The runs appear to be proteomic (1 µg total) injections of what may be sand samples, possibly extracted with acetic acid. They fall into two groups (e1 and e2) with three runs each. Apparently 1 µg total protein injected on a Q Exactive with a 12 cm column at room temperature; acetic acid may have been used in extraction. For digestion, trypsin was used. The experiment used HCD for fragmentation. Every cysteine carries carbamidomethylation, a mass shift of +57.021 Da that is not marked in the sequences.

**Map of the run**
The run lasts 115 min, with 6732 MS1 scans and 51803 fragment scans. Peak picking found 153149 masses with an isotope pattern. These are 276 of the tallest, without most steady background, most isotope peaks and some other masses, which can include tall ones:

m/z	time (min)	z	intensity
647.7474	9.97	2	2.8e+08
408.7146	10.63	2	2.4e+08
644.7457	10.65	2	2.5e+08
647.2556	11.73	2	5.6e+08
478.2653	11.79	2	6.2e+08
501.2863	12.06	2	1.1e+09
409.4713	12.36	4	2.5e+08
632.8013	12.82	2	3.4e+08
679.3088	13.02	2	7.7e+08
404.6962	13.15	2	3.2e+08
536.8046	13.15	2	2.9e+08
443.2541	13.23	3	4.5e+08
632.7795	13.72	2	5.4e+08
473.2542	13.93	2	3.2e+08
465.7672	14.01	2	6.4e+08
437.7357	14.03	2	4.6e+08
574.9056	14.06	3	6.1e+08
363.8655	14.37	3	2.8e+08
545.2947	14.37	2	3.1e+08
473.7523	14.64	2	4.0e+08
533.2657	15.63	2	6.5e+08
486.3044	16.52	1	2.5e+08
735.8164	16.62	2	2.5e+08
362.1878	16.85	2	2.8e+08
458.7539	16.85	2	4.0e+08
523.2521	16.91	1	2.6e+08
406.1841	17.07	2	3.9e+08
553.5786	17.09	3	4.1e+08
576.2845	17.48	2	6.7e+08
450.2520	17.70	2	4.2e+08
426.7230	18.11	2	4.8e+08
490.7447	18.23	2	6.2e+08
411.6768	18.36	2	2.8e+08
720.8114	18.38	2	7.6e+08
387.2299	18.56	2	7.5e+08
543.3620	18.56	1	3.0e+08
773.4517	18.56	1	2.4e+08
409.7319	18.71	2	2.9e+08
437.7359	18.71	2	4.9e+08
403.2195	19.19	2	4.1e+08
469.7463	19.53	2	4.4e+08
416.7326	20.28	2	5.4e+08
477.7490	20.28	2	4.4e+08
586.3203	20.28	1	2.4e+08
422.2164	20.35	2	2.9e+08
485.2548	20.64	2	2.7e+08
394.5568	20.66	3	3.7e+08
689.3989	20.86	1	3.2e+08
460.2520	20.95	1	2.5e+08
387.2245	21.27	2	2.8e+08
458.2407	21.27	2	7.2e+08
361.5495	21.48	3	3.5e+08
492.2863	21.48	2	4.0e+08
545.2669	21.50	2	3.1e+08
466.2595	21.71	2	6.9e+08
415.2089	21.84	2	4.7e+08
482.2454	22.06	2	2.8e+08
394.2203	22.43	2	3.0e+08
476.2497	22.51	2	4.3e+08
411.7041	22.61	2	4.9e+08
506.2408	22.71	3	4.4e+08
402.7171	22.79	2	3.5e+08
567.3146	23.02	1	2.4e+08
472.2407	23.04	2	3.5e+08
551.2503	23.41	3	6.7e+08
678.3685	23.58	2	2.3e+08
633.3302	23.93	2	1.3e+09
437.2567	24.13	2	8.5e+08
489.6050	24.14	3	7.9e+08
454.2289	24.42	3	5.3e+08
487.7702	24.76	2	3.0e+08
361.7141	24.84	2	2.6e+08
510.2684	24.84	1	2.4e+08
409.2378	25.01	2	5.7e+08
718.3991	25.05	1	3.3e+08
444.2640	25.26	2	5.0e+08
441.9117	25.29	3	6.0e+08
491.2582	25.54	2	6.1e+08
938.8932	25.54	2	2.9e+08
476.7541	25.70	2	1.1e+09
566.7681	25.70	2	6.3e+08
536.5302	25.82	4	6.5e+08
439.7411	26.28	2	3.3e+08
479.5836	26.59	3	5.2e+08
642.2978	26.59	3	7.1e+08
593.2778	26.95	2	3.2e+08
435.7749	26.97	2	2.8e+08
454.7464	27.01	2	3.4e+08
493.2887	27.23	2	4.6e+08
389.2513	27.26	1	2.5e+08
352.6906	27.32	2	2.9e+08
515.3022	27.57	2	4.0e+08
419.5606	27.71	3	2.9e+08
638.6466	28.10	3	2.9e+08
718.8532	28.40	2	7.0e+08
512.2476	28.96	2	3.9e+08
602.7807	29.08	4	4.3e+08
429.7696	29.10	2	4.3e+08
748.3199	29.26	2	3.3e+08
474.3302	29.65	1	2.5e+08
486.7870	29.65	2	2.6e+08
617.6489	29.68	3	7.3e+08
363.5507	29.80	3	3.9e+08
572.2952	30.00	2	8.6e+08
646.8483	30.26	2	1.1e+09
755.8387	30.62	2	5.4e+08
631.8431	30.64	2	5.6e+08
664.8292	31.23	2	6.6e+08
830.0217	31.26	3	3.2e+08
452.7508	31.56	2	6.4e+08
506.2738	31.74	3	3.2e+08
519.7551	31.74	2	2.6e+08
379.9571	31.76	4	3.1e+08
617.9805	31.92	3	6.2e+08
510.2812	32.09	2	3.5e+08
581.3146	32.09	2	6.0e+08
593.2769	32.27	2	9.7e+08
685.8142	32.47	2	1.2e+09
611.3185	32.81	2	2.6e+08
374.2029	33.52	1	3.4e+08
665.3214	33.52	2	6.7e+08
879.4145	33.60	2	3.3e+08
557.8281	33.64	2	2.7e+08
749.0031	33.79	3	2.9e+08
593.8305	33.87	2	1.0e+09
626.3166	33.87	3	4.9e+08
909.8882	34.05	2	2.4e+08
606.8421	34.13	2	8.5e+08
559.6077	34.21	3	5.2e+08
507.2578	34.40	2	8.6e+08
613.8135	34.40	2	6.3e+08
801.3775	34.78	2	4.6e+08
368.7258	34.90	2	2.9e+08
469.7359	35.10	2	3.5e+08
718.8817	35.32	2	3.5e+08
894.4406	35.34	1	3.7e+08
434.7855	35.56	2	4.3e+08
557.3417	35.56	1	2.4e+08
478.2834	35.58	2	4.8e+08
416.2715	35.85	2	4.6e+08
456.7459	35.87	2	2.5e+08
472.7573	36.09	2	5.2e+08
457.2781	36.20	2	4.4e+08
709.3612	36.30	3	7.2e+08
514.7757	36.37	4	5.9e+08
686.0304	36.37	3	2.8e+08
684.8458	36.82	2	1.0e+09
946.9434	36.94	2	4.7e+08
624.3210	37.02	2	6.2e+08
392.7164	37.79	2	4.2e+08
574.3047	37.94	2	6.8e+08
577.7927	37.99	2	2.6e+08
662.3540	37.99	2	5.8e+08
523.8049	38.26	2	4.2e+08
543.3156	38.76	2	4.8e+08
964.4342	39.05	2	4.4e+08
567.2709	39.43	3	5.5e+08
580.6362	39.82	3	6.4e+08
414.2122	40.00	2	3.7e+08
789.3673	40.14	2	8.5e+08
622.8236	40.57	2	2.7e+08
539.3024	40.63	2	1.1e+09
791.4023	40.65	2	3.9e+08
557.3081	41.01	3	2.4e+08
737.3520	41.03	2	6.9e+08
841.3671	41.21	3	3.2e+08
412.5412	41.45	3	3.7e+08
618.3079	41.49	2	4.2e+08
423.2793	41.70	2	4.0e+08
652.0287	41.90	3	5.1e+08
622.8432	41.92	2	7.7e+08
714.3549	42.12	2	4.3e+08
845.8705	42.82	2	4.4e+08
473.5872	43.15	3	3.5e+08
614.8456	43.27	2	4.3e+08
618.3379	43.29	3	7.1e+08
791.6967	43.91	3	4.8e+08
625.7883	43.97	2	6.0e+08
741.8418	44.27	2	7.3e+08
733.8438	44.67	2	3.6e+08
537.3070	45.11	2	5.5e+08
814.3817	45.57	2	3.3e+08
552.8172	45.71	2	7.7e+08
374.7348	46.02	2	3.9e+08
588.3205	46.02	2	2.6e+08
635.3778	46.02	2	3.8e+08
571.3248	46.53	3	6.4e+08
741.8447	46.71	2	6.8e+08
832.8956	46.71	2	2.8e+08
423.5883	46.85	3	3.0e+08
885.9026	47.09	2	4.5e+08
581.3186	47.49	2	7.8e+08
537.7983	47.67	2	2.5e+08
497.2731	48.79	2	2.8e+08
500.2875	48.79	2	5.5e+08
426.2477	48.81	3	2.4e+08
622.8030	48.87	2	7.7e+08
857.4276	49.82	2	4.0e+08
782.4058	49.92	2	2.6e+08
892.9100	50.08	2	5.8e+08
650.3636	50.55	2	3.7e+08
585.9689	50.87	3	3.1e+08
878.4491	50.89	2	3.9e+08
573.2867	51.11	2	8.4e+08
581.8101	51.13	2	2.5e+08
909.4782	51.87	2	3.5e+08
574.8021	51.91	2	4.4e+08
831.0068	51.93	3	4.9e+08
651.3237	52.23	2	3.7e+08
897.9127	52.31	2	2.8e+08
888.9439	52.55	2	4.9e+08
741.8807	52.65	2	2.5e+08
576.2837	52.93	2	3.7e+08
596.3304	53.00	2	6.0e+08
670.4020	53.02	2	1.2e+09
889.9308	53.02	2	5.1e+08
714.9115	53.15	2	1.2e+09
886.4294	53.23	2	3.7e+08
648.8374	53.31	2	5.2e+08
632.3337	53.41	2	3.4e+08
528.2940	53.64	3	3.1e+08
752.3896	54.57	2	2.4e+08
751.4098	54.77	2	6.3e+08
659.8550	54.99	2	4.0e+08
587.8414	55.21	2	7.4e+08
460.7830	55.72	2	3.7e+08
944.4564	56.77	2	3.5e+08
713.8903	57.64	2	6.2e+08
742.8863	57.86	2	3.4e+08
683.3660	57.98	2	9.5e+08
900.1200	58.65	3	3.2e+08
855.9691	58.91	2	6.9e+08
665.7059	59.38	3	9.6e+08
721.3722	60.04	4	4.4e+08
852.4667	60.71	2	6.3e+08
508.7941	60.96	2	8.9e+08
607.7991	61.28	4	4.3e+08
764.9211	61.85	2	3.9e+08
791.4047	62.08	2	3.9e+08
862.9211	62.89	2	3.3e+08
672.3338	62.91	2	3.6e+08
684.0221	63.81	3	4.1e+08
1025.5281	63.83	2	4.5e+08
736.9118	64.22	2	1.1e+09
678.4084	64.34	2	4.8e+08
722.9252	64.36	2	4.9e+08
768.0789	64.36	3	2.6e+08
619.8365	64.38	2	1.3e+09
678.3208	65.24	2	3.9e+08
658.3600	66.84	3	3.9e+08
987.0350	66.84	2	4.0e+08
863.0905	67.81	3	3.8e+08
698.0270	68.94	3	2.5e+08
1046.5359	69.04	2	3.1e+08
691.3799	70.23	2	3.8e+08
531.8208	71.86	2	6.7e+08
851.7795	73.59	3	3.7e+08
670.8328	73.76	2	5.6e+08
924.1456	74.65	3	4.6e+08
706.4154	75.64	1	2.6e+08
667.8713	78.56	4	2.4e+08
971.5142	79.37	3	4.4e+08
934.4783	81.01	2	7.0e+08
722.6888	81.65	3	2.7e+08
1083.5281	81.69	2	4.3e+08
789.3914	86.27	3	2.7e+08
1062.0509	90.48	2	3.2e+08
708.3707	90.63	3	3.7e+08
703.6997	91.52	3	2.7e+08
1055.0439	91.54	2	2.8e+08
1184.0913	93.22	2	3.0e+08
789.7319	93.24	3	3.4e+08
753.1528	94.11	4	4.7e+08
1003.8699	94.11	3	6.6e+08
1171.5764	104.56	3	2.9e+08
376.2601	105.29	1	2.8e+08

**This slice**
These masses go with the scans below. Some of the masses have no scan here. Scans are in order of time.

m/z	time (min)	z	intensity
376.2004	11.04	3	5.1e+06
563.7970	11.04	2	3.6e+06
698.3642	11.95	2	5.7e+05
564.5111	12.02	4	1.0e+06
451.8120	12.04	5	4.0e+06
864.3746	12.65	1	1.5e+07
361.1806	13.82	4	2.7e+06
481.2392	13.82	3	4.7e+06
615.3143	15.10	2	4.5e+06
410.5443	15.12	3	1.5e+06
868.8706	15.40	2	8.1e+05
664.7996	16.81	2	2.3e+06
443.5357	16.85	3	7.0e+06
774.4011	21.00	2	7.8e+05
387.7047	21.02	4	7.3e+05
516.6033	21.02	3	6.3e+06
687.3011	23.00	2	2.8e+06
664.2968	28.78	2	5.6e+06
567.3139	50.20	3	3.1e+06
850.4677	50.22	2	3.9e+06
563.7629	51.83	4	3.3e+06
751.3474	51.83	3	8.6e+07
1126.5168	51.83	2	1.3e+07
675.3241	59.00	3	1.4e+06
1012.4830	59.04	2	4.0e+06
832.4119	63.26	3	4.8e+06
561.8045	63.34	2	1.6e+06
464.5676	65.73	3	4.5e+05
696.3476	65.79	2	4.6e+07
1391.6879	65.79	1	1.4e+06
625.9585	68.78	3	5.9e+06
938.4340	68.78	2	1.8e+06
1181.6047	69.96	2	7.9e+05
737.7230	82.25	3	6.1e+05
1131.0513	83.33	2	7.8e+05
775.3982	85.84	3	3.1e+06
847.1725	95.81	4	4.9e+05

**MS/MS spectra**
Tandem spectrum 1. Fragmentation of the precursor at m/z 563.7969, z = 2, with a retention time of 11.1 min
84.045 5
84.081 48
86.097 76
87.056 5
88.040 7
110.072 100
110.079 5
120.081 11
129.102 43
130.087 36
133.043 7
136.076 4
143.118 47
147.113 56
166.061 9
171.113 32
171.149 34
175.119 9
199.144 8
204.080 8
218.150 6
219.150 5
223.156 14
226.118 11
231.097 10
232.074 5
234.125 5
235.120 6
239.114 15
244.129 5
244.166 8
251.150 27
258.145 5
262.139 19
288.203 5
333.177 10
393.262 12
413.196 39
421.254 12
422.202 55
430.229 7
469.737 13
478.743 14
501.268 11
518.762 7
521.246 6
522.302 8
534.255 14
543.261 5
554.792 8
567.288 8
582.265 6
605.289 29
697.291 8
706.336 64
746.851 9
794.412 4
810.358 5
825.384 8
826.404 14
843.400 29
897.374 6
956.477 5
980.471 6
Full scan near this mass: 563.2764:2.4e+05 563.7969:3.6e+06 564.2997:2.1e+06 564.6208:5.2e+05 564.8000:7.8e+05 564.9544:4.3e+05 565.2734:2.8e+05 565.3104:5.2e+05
Peptide call: GILHTASNADK - high, 99%
Interpreted peaks: {"147.11": "y1", "262.14": "y2", "333.18": "y3", "534.26": "y5", "605.29": "y6", "706.34": "y7", "843.40": "y8", "422.20": "y8²⁺", "956.48": "y9", "478.74": "y9²⁺", "171.11": "b2", "421.25": "b4", "522.30": "b5", "794.41": "b8", "980.47": "b10", "129.10": "y1-H2O", "130.09": "y1-NH3", "244.13": "y2-H2O", "825.38": "y8-H2O", "413.20": "y8-H2O²⁺", "469.74": "y9-H2O²⁺", "143.12": "a2", "393.26": "a4", "554.79": "precursor-H2O²⁺", "223.16": "int LH-CO", "239.11": "int HT", "251.15": "int LH", "84.08": "K-NH3 immonium", "86.10": "L/I immonium", "87.06": "N immonium", "88.04": "D immonium", "110.07": "H immonium"}

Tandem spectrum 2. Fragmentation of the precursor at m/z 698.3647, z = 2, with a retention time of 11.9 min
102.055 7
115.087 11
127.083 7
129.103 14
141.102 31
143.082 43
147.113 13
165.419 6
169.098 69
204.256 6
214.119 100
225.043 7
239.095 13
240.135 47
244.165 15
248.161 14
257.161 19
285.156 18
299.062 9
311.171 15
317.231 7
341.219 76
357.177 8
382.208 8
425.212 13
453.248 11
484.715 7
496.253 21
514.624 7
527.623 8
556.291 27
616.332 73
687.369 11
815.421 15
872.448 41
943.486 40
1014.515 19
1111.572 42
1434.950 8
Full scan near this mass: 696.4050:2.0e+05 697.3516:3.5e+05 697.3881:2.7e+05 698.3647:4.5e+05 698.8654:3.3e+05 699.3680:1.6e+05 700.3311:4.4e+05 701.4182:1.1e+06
Peptide call: AAAAPAAGGAAPAAETK - high, 99%
Interpreted peaks: {"147.11": "y1", "248.16": "y2", "616.33": "y6", "687.37": "y7", "815.42": "y9", "872.45": "y10", "943.49": "y11", "1014.52": "y12", "1111.57": "y13", "556.29": "y13²⁺", "143.08": "b2", "214.12": "b3", "285.16": "b4", "382.21": "b5", "453.25": "b6", "129.10": "y1-H2O", "115.09": "a2", "257.16": "a4", "141.10": "int AP-CO", "169.10": "int AP", "240.14": "int AAP", "311.17": "int AAAP", "425.21": "int PAAGGA", "102.06": "E immonium"}

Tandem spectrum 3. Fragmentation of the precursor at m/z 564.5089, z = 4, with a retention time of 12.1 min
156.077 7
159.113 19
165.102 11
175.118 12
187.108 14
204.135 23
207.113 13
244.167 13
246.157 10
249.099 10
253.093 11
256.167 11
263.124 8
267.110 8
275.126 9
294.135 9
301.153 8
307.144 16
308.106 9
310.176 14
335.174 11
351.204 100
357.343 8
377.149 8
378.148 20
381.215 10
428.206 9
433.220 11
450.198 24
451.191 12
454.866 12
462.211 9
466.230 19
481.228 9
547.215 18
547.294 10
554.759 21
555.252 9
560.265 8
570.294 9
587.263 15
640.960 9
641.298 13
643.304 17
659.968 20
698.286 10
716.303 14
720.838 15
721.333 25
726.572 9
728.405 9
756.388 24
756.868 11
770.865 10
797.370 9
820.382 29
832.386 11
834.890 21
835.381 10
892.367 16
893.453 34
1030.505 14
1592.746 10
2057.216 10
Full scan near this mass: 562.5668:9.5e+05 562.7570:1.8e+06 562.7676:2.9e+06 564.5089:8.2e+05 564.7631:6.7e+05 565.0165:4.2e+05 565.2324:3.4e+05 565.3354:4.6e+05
Peptide call: LRDEELHHHDTGVEHDGMK - fairly high, 90%
Interpreted peaks: {"335.17": "y3", "450.20": "y4", "587.26": "y5", "294.14": "y5²⁺", "716.30": "y6", "454.87": "y12³⁺", "643.30": "b5", "756.39": "b6", "893.45": "b7", "1030.51": "b8", "428.21": "b10³⁺", "720.84": "b12²⁺", "834.89": "b14²⁺", "640.96": "b16³⁺", "659.97": "b17³⁺", "698.29": "y6-H2O", "797.37": "y7-H2O", "560.27": "precursor-NH3⁴⁺", "641.30": "b16³⁺ iso1", "721.33": "b12²⁺ iso1"}

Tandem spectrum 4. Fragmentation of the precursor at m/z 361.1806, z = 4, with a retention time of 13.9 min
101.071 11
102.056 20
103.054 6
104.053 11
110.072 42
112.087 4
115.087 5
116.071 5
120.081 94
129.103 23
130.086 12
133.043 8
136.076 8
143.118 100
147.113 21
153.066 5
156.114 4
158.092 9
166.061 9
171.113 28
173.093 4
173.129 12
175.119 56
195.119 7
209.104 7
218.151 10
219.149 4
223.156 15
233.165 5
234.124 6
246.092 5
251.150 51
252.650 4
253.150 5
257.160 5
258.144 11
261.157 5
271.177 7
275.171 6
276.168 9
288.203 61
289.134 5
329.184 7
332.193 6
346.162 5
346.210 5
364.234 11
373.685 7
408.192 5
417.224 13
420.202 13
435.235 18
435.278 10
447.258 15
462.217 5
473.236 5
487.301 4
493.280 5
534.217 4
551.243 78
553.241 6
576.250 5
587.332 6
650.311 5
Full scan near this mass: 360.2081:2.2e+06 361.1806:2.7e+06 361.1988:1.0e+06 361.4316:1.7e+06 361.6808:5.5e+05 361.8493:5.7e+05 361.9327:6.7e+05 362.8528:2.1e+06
Peptide call: AVAHHTECTFIR - fairly high, 90%
Interpreted peaks: {"175.12": "y1", "288.20": "y2", "171.11": "b2", "373.69": "b7²⁺", "158.09": "y1-NH3", "271.18": "y2-NH3", "143.12": "a2", "209.10": "int AH", "346.16": "int AHH", "102.06": "E immonium", "110.07": "H immonium", "112.09": "R-NH3 immonium", "120.08": "F immonium", "133.04": "C(cam) immonium"}

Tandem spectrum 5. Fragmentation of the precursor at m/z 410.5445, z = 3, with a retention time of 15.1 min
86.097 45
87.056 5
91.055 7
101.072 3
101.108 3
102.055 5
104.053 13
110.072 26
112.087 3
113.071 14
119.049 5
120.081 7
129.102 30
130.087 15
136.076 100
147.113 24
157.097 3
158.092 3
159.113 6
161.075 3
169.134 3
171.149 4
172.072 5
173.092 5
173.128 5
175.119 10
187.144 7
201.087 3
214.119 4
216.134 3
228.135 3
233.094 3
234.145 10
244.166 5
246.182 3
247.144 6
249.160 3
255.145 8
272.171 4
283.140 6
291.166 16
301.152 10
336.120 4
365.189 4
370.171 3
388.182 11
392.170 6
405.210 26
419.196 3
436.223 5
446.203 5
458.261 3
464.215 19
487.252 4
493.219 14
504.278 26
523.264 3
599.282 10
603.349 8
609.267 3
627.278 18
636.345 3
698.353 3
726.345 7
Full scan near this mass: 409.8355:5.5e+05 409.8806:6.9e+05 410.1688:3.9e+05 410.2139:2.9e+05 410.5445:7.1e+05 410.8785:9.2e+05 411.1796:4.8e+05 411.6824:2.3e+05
Peptide call: KGDYYVVNGSK - high, 99%
Interpreted peaks: {"147.11": "y1", "234.15": "y2", "291.17": "y3", "405.21": "y4", "504.28": "y5", "603.35": "y6", "301.15": "b3", "464.22": "b4", "627.28": "b5", "726.35": "b6", "129.10": "y1-H2O", "130.09": "y1-NH3", "216.13": "y2-H2O", "388.18": "y4-NH3", "487.25": "y5-NH3", "283.14": "b3-H2O", "446.20": "b4-H2O", "609.27": "b5-H2O", "101.11": "a1", "599.28": "a5", "698.35": "a6", "172.07": "int NG", "214.12": "int VN", "336.12": "int GDY", "87.06": "N immonium", "136.08": "Y immonium"}

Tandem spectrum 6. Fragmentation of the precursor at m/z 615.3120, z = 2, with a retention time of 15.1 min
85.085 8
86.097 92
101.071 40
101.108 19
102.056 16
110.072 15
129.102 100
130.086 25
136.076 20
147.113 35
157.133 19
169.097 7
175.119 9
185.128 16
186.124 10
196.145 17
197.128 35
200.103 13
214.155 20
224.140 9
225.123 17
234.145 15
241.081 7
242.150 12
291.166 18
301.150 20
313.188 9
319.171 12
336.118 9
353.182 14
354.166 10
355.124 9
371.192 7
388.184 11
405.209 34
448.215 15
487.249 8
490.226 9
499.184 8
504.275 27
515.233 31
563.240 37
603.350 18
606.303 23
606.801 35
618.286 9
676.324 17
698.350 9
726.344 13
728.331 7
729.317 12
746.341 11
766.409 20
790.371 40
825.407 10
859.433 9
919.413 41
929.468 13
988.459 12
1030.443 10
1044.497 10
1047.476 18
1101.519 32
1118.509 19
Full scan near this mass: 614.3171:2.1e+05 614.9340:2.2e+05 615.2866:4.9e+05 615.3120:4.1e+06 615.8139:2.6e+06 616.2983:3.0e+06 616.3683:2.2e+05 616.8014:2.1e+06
Same neutral mass as scan 5, in a different charge state and at about the same time. Recurring here: scan 5's b3, b6, y1, y2, y3, y4, y5 and y6.
Peptide call: KGDYYVVNGSK - high, 99%
Interpreted peaks: {"147.11": "y1", "234.15": "y2", "291.17": "y3", "405.21": "y4", "504.28": "y5", "603.35": "y6", "766.41": "y7", "929.47": "y8", "1044.50": "y9", "1101.52": "y10", "186.12": "b2", "301.15": "b3", "726.34": "b6", "825.41": "b7", "129.10": "y1-H2O", "130.09": "y1-NH3", "388.18": "y4-NH3", "487.25": "y5-NH3", "169.10": "b2-NH3", "490.23": "b9-NH3²⁺", "101.11": "a1", "698.35": "a6", "606.30": "precursor-H2O²⁺", "606.80": "precursor-NH3²⁺", "336.12": "int GDY", "499.18": "int GDYY", "136.08": "Y immonium"}
Probable co-eluting peptide: IAQENIDESGR, 2+, precursor 616.30. Ions: y1 175.12, b2 185.13, b3 313.19, y3 319.17, y4 448.22, y5 563.24, y6 676.32, y7 790.37, y8 919.41, y9 1047.48, y10 1118.51

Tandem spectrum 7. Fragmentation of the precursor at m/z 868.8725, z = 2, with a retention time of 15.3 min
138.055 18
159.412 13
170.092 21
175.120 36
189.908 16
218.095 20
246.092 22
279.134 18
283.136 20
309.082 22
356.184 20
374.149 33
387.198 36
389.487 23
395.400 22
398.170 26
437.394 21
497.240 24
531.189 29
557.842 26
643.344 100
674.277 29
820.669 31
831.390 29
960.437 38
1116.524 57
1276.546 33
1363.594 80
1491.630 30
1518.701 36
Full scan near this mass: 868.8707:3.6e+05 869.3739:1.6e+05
Peptide call: NMQSCGVESTQQPDR - high, 99%
Interpreted peaks: {"175.12": "y1", "387.20": "y3", "831.39": "y7", "960.44": "y8", "1116.52": "y10", "1276.55": "y11", "1363.59": "y12", "1491.63": "y13", "246.09": "b2", "374.15": "b3", "497.24": "y4-H2O", "218.10": "a2"}

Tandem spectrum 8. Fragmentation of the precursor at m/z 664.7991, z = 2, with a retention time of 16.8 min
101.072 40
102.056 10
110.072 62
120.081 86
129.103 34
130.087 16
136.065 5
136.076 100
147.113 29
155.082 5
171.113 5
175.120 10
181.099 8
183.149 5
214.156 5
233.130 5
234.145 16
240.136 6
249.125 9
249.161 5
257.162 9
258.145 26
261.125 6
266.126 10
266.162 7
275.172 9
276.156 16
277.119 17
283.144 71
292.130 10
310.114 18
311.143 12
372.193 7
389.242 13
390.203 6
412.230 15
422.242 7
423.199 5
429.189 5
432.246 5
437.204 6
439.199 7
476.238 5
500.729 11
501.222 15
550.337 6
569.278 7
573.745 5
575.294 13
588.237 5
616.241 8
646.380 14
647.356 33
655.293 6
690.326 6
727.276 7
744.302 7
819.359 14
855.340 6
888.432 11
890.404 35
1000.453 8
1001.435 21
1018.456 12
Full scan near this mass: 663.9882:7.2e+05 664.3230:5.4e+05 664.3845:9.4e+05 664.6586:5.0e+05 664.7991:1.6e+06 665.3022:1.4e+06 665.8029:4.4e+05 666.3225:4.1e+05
Peptide call: FYQAEDYHQK - high, 99%
Interpreted peaks: {"147.11": "y1", "275.17": "y2", "412.23": "y3", "575.29": "y4", "690.33": "y5", "819.36": "y6", "890.40": "y7", "1018.46": "y8", "311.14": "b2", "439.20": "b3", "129.10": "y1-H2O", "130.09": "y1-NH3", "257.16": "y2-H2O", "258.15": "y2-NH3", "1000.45": "y8-H2O", "1001.44": "y8-NH3", "500.73": "y8-H2O²⁺", "501.22": "y8-NH3²⁺", "283.14": "a2", "266.13": "int HQ", "292.13": "int YQ", "429.19": "int YHQ", "101.07": "Q immonium", "102.06": "E immonium", "110.07": "H immonium", "120.08": "F immonium", "136.08": "Y immonium"}

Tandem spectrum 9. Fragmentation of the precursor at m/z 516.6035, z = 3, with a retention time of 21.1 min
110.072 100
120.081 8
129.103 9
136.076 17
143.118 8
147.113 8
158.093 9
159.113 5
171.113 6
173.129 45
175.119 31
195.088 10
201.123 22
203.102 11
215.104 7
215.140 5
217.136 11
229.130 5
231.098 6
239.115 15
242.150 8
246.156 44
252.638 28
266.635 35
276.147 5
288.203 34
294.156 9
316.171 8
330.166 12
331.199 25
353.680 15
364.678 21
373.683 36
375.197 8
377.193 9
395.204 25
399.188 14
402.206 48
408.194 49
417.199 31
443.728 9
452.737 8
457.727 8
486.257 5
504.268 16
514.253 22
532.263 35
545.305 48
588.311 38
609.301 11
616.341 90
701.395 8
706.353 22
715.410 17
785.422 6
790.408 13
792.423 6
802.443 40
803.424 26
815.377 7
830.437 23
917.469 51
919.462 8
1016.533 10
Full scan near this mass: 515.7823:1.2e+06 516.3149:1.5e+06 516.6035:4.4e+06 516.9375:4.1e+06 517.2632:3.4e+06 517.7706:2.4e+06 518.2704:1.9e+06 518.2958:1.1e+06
Peptide call: HTVGHVDSVAGLEAR - high, 99%
Interpreted peaks: {"175.12": "y1", "246.16": "y2", "375.20": "y3", "545.31": "y5", "616.34": "y6", "715.41": "y7", "802.44": "y8", "917.47": "y9", "1016.53": "y10", "239.12": "b2", "395.20": "b4", "532.26": "b5", "266.64": "b5²⁺", "316.17": "b6²⁺", "373.68": "b7²⁺", "417.20": "b8²⁺", "158.09": "y1-NH3", "229.13": "y2-NH3", "785.42": "y8-NH3", "377.19": "b4-H2O", "514.25": "b5-H2O", "364.68": "b7-H2O²⁺", "815.38": "b8-H2O", "408.19": "b8-H2O²⁺", "457.73": "b9-H2O²⁺", "504.27": "a5", "143.12": "int VA-CO", "171.11": "int VA", "173.13": "int TV-CO", "195.09": "int GH", "201.12": "int TV", "215.10": "int VD", "242.15": "int AGL", "294.16": "int VGH", "110.07": "H immonium"}

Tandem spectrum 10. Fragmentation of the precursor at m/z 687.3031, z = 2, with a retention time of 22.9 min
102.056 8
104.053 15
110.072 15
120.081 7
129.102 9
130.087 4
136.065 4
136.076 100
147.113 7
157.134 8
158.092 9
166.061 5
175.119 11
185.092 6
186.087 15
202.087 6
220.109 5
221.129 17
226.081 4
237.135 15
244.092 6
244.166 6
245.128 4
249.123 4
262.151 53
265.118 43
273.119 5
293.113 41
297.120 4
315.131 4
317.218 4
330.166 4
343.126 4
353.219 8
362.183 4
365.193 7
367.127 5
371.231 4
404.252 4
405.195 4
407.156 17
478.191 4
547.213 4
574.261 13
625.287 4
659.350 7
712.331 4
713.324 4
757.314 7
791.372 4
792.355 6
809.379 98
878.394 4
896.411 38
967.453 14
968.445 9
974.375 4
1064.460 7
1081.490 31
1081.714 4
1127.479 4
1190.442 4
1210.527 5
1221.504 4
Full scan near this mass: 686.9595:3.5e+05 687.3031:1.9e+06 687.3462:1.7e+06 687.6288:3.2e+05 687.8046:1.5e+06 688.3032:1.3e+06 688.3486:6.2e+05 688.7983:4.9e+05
Peptide call: YENASPSFTDSR - high, 99%
Interpreted peaks: {"175.12": "y1", "262.15": "y2", "625.29": "y5", "712.33": "y6", "809.38": "y7", "405.20": "y7²⁺", "896.41": "y8", "967.45": "y9", "1081.49": "y10", "1210.53": "y11", "293.11": "b2", "407.16": "b3", "478.19": "b4", "158.09": "y1-NH3", "245.13": "y2-NH3", "791.37": "y7-H2O", "792.36": "y7-NH3", "878.39": "y8-H2O", "1064.46": "y10-NH3", "547.21": "b5-H2O", "265.12": "a2", "185.09": "int SP", "186.09": "int NA", "221.13": "int FT-CO", "226.08": "int EN-H2O", "244.09": "int EN", "249.12": "int FT", "273.12": "int NAS", "297.12": "int ENA-H2O", "315.13": "int ENA", "102.06": "E immonium", "120.08": "F immonium", "136.08": "Y immonium"}

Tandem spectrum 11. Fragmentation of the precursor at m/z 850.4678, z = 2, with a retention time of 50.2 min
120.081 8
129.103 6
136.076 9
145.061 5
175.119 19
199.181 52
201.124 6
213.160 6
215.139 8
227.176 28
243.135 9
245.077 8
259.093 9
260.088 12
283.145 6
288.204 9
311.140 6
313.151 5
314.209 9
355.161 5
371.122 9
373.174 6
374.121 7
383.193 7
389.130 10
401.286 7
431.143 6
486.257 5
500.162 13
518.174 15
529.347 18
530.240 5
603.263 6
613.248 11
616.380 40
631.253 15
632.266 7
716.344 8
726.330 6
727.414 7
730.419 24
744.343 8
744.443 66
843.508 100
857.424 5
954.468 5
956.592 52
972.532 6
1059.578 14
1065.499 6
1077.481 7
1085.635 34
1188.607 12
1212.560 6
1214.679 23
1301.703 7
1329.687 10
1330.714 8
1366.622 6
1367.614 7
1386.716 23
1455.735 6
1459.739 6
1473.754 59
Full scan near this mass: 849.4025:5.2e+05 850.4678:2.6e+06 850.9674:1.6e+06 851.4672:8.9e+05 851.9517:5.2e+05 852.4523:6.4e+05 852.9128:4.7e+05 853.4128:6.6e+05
Peptide call: LLSGDEEIVQSGAIIR - high, 99%
Interpreted peaks: {"175.12": "y1", "288.20": "y2", "401.29": "y3", "529.35": "y5", "616.38": "y6", "744.44": "y7", "843.51": "y8", "956.59": "y9", "1085.64": "y10", "1214.68": "y11", "1386.72": "y13", "1473.75": "y14", "227.18": "b2", "314.21": "b3", "486.26": "b5", "744.34": "b7", "857.42": "b8", "727.41": "y7-NH3", "1455.74": "y14-H2O", "726.33": "b7-H2O", "199.18": "a2", "716.34": "a7", "145.06": "int SG", "201.12": "int LS", "213.16": "int IV", "215.14": "int EI-CO", "243.14": "int EI", "245.08": "int DE", "259.09": "int EE", "260.09": "int SGD", "373.17": "int LSGD", "374.12": "int DEE", "389.13": "int SGDE", "431.14": "int GDEE"}

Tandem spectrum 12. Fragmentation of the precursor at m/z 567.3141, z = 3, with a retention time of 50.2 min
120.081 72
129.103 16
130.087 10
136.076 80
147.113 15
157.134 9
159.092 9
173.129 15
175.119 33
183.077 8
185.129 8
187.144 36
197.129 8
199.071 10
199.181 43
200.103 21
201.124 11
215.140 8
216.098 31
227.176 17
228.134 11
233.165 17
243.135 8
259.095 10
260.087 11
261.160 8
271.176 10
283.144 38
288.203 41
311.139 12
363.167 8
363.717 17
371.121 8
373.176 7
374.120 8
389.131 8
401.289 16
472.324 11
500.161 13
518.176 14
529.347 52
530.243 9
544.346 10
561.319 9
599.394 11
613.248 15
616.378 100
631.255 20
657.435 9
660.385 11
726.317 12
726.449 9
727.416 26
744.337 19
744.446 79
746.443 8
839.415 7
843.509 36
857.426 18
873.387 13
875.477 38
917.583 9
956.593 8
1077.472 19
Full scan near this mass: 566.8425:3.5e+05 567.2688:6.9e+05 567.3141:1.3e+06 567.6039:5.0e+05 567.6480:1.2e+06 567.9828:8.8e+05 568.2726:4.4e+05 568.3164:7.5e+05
The same neutral mass as scan 11, at another charge and at about the same time. The peaks in common include scan 11's b8, y1, y2, y3, y5, y6, y8 and y9.
Peptide call: LLSGDEEIVQSGAIIR - high, 99%
Interpreted peaks: {"175.12": "y1", "288.20": "y2", "401.29": "y3", "472.32": "y4", "529.35": "y5", "616.38": "y6", "843.51": "y8", "956.59": "y9", "227.18": "b2", "744.34": "b7", "857.43": "b8", "271.18": "y2-NH3", "727.42": "y7-NH3", "363.72": "y7-H2O²⁺", "839.42": "b8-H2O", "199.18": "a2", "157.13": "int AI-CO", "173.13": "int LS-CO", "185.13": "int AI", "201.12": "int LS", "215.14": "int EI-CO", "216.10": "int QS", "228.13": "int VQ", "243.14": "int EI", "259.10": "int EE", "260.09": "int SGD", "374.12": "int DEE", "389.13": "int SGDE"}

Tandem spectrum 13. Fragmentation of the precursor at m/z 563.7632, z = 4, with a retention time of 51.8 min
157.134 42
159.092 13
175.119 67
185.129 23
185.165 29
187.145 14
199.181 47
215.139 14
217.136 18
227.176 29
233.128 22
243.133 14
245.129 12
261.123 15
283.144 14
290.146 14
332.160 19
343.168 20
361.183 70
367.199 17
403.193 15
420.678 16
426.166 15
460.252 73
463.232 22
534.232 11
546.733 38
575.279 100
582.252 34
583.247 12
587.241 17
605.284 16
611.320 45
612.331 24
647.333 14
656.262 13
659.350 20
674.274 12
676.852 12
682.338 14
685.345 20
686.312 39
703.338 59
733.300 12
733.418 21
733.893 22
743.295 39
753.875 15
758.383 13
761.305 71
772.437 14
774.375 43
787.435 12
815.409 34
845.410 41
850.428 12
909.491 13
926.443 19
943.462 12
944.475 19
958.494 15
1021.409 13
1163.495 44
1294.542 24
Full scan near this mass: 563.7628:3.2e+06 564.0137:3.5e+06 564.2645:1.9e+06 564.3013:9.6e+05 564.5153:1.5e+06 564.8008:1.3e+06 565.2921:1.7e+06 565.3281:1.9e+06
Peptide call: ADRDESSPYAAMLAAQDVADR - high, 99%
Interpreted peaks: {"175.12": "y1", "290.15": "y2", "361.18": "y3", "460.25": "y4", "575.28": "y5", "703.34": "y6", "774.38": "y7", "845.41": "y8", "958.49": "y9", "587.24": "b5", "674.27": "b6", "761.31": "b7", "546.73": "b10²⁺", "1163.50": "b11", "582.25": "b11²⁺", "1294.54": "b12", "686.31": "y6-NH3", "656.26": "b6-H2O", "743.30": "b7-H2O", "420.68": "b8-H2O²⁺", "157.13": "int LA-CO", "185.13": "int LA", "217.14": "int ML-CO", "233.13": "int PY-CO", "245.13": "int ML", "261.12": "int PY", "332.16": "int PYA"}

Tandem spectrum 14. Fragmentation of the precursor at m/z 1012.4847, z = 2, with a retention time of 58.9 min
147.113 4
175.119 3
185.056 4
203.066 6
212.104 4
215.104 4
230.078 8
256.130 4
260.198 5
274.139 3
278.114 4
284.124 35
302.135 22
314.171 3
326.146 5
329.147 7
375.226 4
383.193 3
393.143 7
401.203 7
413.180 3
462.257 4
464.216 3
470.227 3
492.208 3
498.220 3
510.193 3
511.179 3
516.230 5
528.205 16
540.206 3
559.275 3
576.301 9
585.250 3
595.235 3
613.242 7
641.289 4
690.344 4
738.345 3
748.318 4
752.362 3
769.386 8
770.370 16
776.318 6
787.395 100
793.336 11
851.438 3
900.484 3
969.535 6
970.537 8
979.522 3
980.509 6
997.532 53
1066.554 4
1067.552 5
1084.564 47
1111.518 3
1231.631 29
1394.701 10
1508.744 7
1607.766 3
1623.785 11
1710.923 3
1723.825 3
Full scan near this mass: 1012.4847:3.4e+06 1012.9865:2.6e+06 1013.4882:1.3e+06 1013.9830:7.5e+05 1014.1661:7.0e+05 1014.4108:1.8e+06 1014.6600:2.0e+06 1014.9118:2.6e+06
Peptide call: DSVVDNYFSPLPNNSDLK - high, 99%
Interpreted peaks: {"147.11": "y1", "260.20": "y2", "375.23": "y3", "462.26": "y4", "576.30": "y5", "690.34": "y6", "787.40": "y7", "900.48": "y8", "997.53": "y9", "1084.56": "y10", "1231.63": "y11", "1394.70": "y12", "1508.74": "y13", "1623.79": "y14", "203.07": "b2", "302.14": "b3", "401.20": "b4", "516.23": "b5", "793.34": "b7", "559.28": "y5-NH3", "769.39": "y7-H2O", "770.37": "y7-NH3", "979.52": "y9-H2O", "980.51": "y9-NH3", "1066.55": "y10-H2O", "185.06": "b2-H2O", "284.12": "b3-H2O", "383.19": "b4-H2O", "498.22": "b5-H2O", "613.24": "b6-NH3", "776.32": "b7-NH3", "274.14": "a3", "212.10": "int PN", "215.10": "int VD", "230.08": "int DN", "278.11": "int NY", "314.17": "int VVD", "326.15": "int PNN", "329.15": "int VDN", "393.14": "int DNY", "413.18": "int PNNS", "492.21": "int VDNY", "528.21": "int PNNSD", "540.21": "int DNYF", "641.29": "int PNNSDL"}

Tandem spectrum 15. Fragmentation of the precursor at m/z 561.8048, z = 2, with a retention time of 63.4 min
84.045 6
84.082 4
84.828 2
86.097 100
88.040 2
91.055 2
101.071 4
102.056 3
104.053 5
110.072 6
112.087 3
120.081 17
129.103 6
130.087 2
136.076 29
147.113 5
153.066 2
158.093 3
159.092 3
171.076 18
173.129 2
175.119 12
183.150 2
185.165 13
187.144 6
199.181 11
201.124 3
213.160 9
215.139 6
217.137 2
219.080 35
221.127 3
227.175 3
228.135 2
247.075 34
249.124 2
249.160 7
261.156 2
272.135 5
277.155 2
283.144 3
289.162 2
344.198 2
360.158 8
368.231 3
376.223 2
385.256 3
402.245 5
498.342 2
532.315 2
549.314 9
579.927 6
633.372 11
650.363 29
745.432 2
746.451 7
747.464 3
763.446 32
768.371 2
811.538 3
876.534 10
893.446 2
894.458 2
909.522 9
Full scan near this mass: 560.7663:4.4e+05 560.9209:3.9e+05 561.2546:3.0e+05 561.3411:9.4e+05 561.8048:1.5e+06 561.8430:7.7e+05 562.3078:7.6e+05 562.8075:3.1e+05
Peptide call: DMILTFINR - high, 99%
Interpreted peaks: {"175.12": "y1", "289.16": "y2", "402.25": "y3", "549.31": "y4", "650.36": "y5", "763.45": "y6", "876.53": "y7", "247.08": "b2", "360.16": "b3", "158.09": "y1-NH3", "272.14": "y2-NH3", "745.43": "y6-H2O", "88.04": "a1", "219.08": "a2", "187.14": "int LT-CO", "199.18": "int IL-CO", "215.14": "int LT", "221.13": "int TF-CO", "227.18": "int IL", "228.14": "int IN", "249.12": "int TF", "86.10": "L/I immonium", "104.05": "M immonium", "112.09": "R-NH3 immonium", "120.08": "F immonium"}
Probable co-eluting peptide: VLYITFPIR, 2+, precursor 561.34. Ions: b2 213.16, b3 376.22, y3 385.26, y5 633.37, y6 746.45, y7 909.52

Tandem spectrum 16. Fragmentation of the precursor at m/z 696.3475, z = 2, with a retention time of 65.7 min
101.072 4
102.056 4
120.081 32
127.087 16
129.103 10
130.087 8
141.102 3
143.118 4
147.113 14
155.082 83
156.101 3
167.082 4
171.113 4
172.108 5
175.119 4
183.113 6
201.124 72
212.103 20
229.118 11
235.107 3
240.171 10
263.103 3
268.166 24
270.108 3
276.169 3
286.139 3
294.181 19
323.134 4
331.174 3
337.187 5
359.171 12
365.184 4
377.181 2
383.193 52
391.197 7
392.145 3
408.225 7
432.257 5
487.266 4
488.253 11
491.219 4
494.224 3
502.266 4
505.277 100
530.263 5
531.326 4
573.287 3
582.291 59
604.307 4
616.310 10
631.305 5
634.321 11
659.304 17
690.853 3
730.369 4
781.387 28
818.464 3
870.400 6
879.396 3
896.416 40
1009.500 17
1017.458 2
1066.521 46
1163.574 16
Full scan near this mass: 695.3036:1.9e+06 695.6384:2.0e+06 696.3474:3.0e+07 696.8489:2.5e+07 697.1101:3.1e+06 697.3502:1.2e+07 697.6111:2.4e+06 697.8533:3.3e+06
Peptide call: DLPGLDFEPNFK - high, 99%
Interpreted peaks: {"147.11": "y1", "294.18": "y2", "408.23": "y3", "505.28": "y4", "634.32": "y5", "781.39": "y6", "391.20": "y6²⁺", "896.42": "y7", "1009.50": "y8", "1066.52": "y9", "1163.57": "y10", "582.29": "y10²⁺", "229.12": "b2", "383.19": "b4", "129.10": "y1-H2O", "130.09": "y1-NH3", "276.17": "y2-H2O", "487.27": "y4-H2O", "488.25": "y4-NH3", "616.31": "y5-H2O", "879.40": "y7-NH3", "573.29": "y10-H2O²⁺", "365.18": "b4-H2O", "201.12": "a2", "127.09": "int PG-CO", "143.12": "int GL-CO", "155.08": "int PG", "171.11": "int GL", "212.10": "int PN", "235.11": "int DF-CO", "263.10": "int DF", "268.17": "int LPG", "286.14": "int GLD", "359.17": "int PNF", "392.15": "int DFE", "530.26": "int PGLDF", "659.30": "int PGLDFE", "102.06": "E immonium", "120.08": "F immonium"}

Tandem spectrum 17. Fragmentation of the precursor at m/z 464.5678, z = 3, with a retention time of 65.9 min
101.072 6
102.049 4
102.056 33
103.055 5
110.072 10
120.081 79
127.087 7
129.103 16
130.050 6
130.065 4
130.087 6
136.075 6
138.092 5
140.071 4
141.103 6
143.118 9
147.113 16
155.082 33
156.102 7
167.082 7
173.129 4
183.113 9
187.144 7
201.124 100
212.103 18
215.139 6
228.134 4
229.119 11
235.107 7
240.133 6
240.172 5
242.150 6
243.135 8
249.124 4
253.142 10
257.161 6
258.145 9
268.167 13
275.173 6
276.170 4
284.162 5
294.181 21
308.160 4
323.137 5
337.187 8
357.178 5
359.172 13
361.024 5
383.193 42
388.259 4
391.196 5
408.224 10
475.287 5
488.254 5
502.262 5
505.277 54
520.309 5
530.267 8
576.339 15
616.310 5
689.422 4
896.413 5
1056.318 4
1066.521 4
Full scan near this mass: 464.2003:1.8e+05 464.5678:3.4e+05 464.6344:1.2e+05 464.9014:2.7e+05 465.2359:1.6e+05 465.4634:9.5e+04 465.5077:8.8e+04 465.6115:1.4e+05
The same neutral mass as scan 16, at another charge and at about the same time. The peaks in common include scan 16's b4, y1, y2, y3, y4, y6²⁺, y7 and y9.
Peptide call: DLPGLDFEPNFK - high, 99%
Interpreted peaks: {"147.11": "y1", "294.18": "y2", "408.22": "y3", "505.28": "y4", "253.14": "y4²⁺", "391.20": "y6²⁺", "896.41": "y7", "1066.52": "y9", "229.12": "b2", "383.19": "b4", "129.10": "y1-H2O", "130.09": "y1-NH3", "276.17": "y2-H2O", "488.25": "y4-NH3", "616.31": "y5-H2O", "308.16": "b3-H2O", "201.12": "a2", "127.09": "int PG-CO", "155.08": "int PG", "212.10": "int PN", "268.17": "int LPG", "359.17": "int PNF", "102.06": "E immonium", "120.08": "F immonium"}

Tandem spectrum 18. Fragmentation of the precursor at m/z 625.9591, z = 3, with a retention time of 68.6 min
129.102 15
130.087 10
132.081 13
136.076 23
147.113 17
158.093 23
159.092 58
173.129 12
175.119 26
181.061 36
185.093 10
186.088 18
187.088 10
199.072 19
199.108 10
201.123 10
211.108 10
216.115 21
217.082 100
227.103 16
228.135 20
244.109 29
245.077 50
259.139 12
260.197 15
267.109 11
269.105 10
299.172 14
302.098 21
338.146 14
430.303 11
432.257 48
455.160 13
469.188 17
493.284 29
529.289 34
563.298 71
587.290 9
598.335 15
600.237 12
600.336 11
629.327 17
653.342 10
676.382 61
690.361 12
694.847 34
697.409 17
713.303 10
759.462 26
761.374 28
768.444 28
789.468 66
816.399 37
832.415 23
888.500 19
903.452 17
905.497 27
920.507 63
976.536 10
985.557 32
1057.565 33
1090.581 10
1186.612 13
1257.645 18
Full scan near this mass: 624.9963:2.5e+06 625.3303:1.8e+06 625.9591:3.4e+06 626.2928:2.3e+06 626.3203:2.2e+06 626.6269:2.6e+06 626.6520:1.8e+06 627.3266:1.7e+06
Peptide call: DEGWMAEHMLIMGVTR - high, 99%
Interpreted peaks: {"175.12": "y1", "432.26": "y4", "563.30": "y5", "676.38": "y6", "789.47": "y7", "920.51": "y8", "1057.57": "y9", "529.29": "y9²⁺", "1186.61": "y10", "1257.65": "y11", "629.33": "y11²⁺", "694.85": "y12²⁺", "816.40": "y14²⁺", "245.08": "b2", "302.10": "b3", "158.09": "y1-NH3", "259.14": "y2-NH3", "217.08": "a2", "173.13": "int VT-CO", "201.12": "int VT", "216.12": "int GW-CO", "244.11": "int GW", "267.11": "int EH", "269.11": "int HM", "338.15": "int AEH", "469.19": "int MAEH", "159.09": "W immonium"}

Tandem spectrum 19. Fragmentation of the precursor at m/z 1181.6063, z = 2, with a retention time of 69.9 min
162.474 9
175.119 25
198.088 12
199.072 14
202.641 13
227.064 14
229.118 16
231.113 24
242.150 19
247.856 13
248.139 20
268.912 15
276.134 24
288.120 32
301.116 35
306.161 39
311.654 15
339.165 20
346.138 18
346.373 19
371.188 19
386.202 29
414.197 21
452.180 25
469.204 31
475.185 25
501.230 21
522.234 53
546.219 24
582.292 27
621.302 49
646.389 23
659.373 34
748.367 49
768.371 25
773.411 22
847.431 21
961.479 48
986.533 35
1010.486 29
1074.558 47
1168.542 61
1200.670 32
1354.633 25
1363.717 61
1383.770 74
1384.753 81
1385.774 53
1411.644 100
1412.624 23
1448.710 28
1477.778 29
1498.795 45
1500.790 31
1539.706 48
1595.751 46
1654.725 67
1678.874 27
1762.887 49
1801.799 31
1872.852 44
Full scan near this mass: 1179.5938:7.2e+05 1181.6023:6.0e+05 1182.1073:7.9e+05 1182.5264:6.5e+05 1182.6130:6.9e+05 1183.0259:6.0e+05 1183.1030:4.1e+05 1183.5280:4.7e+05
Peptide call: GEGGISVTYDPIVLNVNNMELK - fairly high, 90%
Interpreted peaks: {"748.37": "y6", "847.43": "y7", "961.48": "y8", "1074.56": "y9", "1383.77": "y12", "1498.80": "y13", "1762.89": "y15", "301.12": "b4", "414.20": "b5", "501.23": "b6", "582.29": "b7-H2O", "386.20": "a5"}

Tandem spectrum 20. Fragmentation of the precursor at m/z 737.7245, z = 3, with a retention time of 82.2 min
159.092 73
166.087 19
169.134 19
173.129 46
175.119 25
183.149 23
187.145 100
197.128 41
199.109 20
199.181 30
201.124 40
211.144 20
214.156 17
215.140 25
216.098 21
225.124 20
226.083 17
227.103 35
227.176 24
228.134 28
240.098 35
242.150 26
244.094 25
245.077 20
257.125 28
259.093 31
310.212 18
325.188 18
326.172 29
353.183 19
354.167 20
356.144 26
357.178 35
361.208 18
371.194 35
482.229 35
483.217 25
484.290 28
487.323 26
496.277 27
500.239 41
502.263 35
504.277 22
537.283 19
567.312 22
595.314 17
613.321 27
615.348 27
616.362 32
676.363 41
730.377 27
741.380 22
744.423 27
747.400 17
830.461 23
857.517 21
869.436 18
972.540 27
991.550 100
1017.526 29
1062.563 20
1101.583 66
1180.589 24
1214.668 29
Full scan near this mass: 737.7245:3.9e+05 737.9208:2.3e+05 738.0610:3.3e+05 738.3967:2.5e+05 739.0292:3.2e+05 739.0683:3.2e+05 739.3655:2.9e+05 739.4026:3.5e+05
Peptide call: QIEELQQQIEDLQENLLK - high, 99%
Interpreted peaks: {"187.15": "y3²⁺", "487.32": "y4", "616.36": "y5", "744.42": "y6", "857.52": "y7", "972.54": "y8", "1101.58": "y9", "1214.67": "y10", "242.15": "b2", "371.19": "b3", "500.24": "b4", "613.32": "b5", "741.38": "b6", "869.44": "b7", "225.12": "b2-NH3", "353.18": "b3-H2O", "354.17": "b3-NH3", "482.23": "b4-H2O", "483.22": "b4-NH3", "595.31": "b5-H2O", "214.16": "a2", "357.18": "int DLQ"}

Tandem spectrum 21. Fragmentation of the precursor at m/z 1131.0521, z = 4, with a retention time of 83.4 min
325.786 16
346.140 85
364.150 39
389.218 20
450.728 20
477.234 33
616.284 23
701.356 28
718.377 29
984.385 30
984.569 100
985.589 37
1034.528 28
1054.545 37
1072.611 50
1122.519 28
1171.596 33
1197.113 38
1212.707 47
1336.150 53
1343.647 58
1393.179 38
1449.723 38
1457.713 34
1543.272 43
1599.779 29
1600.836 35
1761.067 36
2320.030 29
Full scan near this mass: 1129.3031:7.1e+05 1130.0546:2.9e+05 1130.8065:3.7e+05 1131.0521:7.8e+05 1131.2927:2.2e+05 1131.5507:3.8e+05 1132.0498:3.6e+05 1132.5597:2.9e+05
Peptide call: DTFLQLGCGNSELATQLYDNGFHCIHSIDVEPSVIATQIR with an M+2 precursor - low, 55%
Interpreted peaks: {"1197.11": "y21²⁺", "1336.15": "y23²⁺", "364.15": "b3", "477.23": "b4", "718.38": "b6", "346.14": "b3-H2O", "701.36": "b6-NH3", "389.22": "int FLQ"}

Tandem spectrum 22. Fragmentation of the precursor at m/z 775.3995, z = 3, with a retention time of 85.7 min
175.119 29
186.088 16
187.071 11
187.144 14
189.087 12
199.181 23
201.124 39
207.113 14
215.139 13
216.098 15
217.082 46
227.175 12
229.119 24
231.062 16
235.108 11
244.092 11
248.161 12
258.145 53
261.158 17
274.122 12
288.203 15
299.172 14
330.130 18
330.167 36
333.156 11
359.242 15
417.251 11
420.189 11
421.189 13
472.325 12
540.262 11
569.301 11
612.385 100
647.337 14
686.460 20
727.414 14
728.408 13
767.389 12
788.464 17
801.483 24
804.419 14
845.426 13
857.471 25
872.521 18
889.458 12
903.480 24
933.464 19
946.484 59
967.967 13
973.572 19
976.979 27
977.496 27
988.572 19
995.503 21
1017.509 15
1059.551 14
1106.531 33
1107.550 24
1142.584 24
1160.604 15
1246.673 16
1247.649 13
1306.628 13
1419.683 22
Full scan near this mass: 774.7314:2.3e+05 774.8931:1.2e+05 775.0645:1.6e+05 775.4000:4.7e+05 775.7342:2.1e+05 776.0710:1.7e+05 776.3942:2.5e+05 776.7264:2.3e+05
Peptide call: SGLISFNALNYFMHDPILNR with an M+2 precursor - low, 60%; else SGLISFN[+0.9840]ALNYFMHDPILNR with an M+1 precursor - very low, 25%; else IPTVFSAEGQFSLGLEETELR with an M+1 precursor - very low, 10%
Interpreted peaks, taking the likeliest candidate: {"175.12": "y1", "612.39": "y5", "727.41": "y6", "995.50": "y8", "1142.58": "y9", "1419.68": "y11", "258.15": "b3", "903.48": "b9", "1017.51": "b18²⁺", "977.50": "y8-H2O", "967.97": "y16-NH3²⁺", "299.17": "int NAL", "333.16": "int FNA", "420.19": "int SFNA"}

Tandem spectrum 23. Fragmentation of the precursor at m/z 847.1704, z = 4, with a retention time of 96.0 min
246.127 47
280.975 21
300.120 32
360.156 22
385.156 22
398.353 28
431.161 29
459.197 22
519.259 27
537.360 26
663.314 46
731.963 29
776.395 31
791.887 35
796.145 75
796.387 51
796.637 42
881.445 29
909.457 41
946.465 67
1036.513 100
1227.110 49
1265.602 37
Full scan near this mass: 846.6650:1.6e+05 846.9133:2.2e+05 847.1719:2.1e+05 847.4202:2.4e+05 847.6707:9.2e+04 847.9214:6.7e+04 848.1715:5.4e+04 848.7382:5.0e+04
Peptide call: VSIEQNFQPLYNQFVNAIENPYLDQCIK with an M+1 precursor - very low, 35%; else VSIEQNFQPLYNQFVN[+0.9840]AIENPYLDQCIK - very low, 10%; else VSIEQNFQPLYN[+0.9840]QFVNAIENPYLDQCIK - very low, 10%; else VSIEQNFQPLYNQFVNAIEN[+0.9840]PYLDQCIK - very low, 5%
Interpreted peaks, taking the likeliest candidate: {"663.31": "y5", "776.40": "y6", "1036.51": "y8", "946.47": "b8", "519.26": "int LYNQ"}

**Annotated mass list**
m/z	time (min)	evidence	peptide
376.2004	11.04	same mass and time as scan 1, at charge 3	GILHTASNADK
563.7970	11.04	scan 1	GILHTASNADK
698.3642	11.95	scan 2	AAAAPAAGGAAPAAETK
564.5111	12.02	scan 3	LRDEELHHHDTGVEHDGMK
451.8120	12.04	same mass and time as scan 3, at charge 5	LRDEELHHHDTGVEHDGMK
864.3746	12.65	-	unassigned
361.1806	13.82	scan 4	AVAHHTECTFIR
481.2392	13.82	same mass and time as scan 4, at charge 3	AVAHHTECTFIR
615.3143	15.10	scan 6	KGDYYVVNGSK
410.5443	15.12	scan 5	KGDYYVVNGSK
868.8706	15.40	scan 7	NMQSCGVESTQQPDR
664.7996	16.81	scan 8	FYQAEDYHQK
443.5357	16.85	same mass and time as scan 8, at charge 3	FYQAEDYHQK
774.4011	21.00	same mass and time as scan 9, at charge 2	HTVGHVDSVAGLEAR
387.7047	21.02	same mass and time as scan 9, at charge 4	HTVGHVDSVAGLEAR
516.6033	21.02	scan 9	HTVGHVDSVAGLEAR
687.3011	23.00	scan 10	YENASPSFTDSR
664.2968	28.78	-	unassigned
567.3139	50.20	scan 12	LLSGDEEIVQSGAIIR
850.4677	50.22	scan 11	LLSGDEEIVQSGAIIR
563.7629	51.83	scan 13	ADRDESSPYAAMLAAQDVADR
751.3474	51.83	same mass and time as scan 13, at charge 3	ADRDESSPYAAMLAAQDVADR
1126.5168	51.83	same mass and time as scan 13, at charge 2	ADRDESSPYAAMLAAQDVADR
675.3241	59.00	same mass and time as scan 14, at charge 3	DSVVDNYFSPLPNNSDLK
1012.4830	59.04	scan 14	DSVVDNYFSPLPNNSDLK
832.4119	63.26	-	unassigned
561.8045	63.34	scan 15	DMILTFINR
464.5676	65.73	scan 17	DLPGLDFEPNFK
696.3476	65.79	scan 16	DLPGLDFEPNFK
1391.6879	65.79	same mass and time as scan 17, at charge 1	DLPGLDFEPNFK
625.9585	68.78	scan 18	DEGWMAEHMLIMGVTR
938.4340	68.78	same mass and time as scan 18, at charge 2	DEGWMAEHMLIMGVTR
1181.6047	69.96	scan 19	GEGGISVTYDPIVLNVNNMELK
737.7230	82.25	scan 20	QIEELQQQIEDLQENLLK
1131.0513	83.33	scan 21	DTFLQLGCGNSELATQLYDNGFHCIHSIDVEPSVIATQIR with an M+2 precursor (uncertain)
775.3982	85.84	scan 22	SGLISFNALNYFMHDPILNR with an M+2 precursor (uncertain)
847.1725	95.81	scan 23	VSIEQNFQPLYNQFVNAIENPYLDQCIK with an M+1 precursor (only a guess)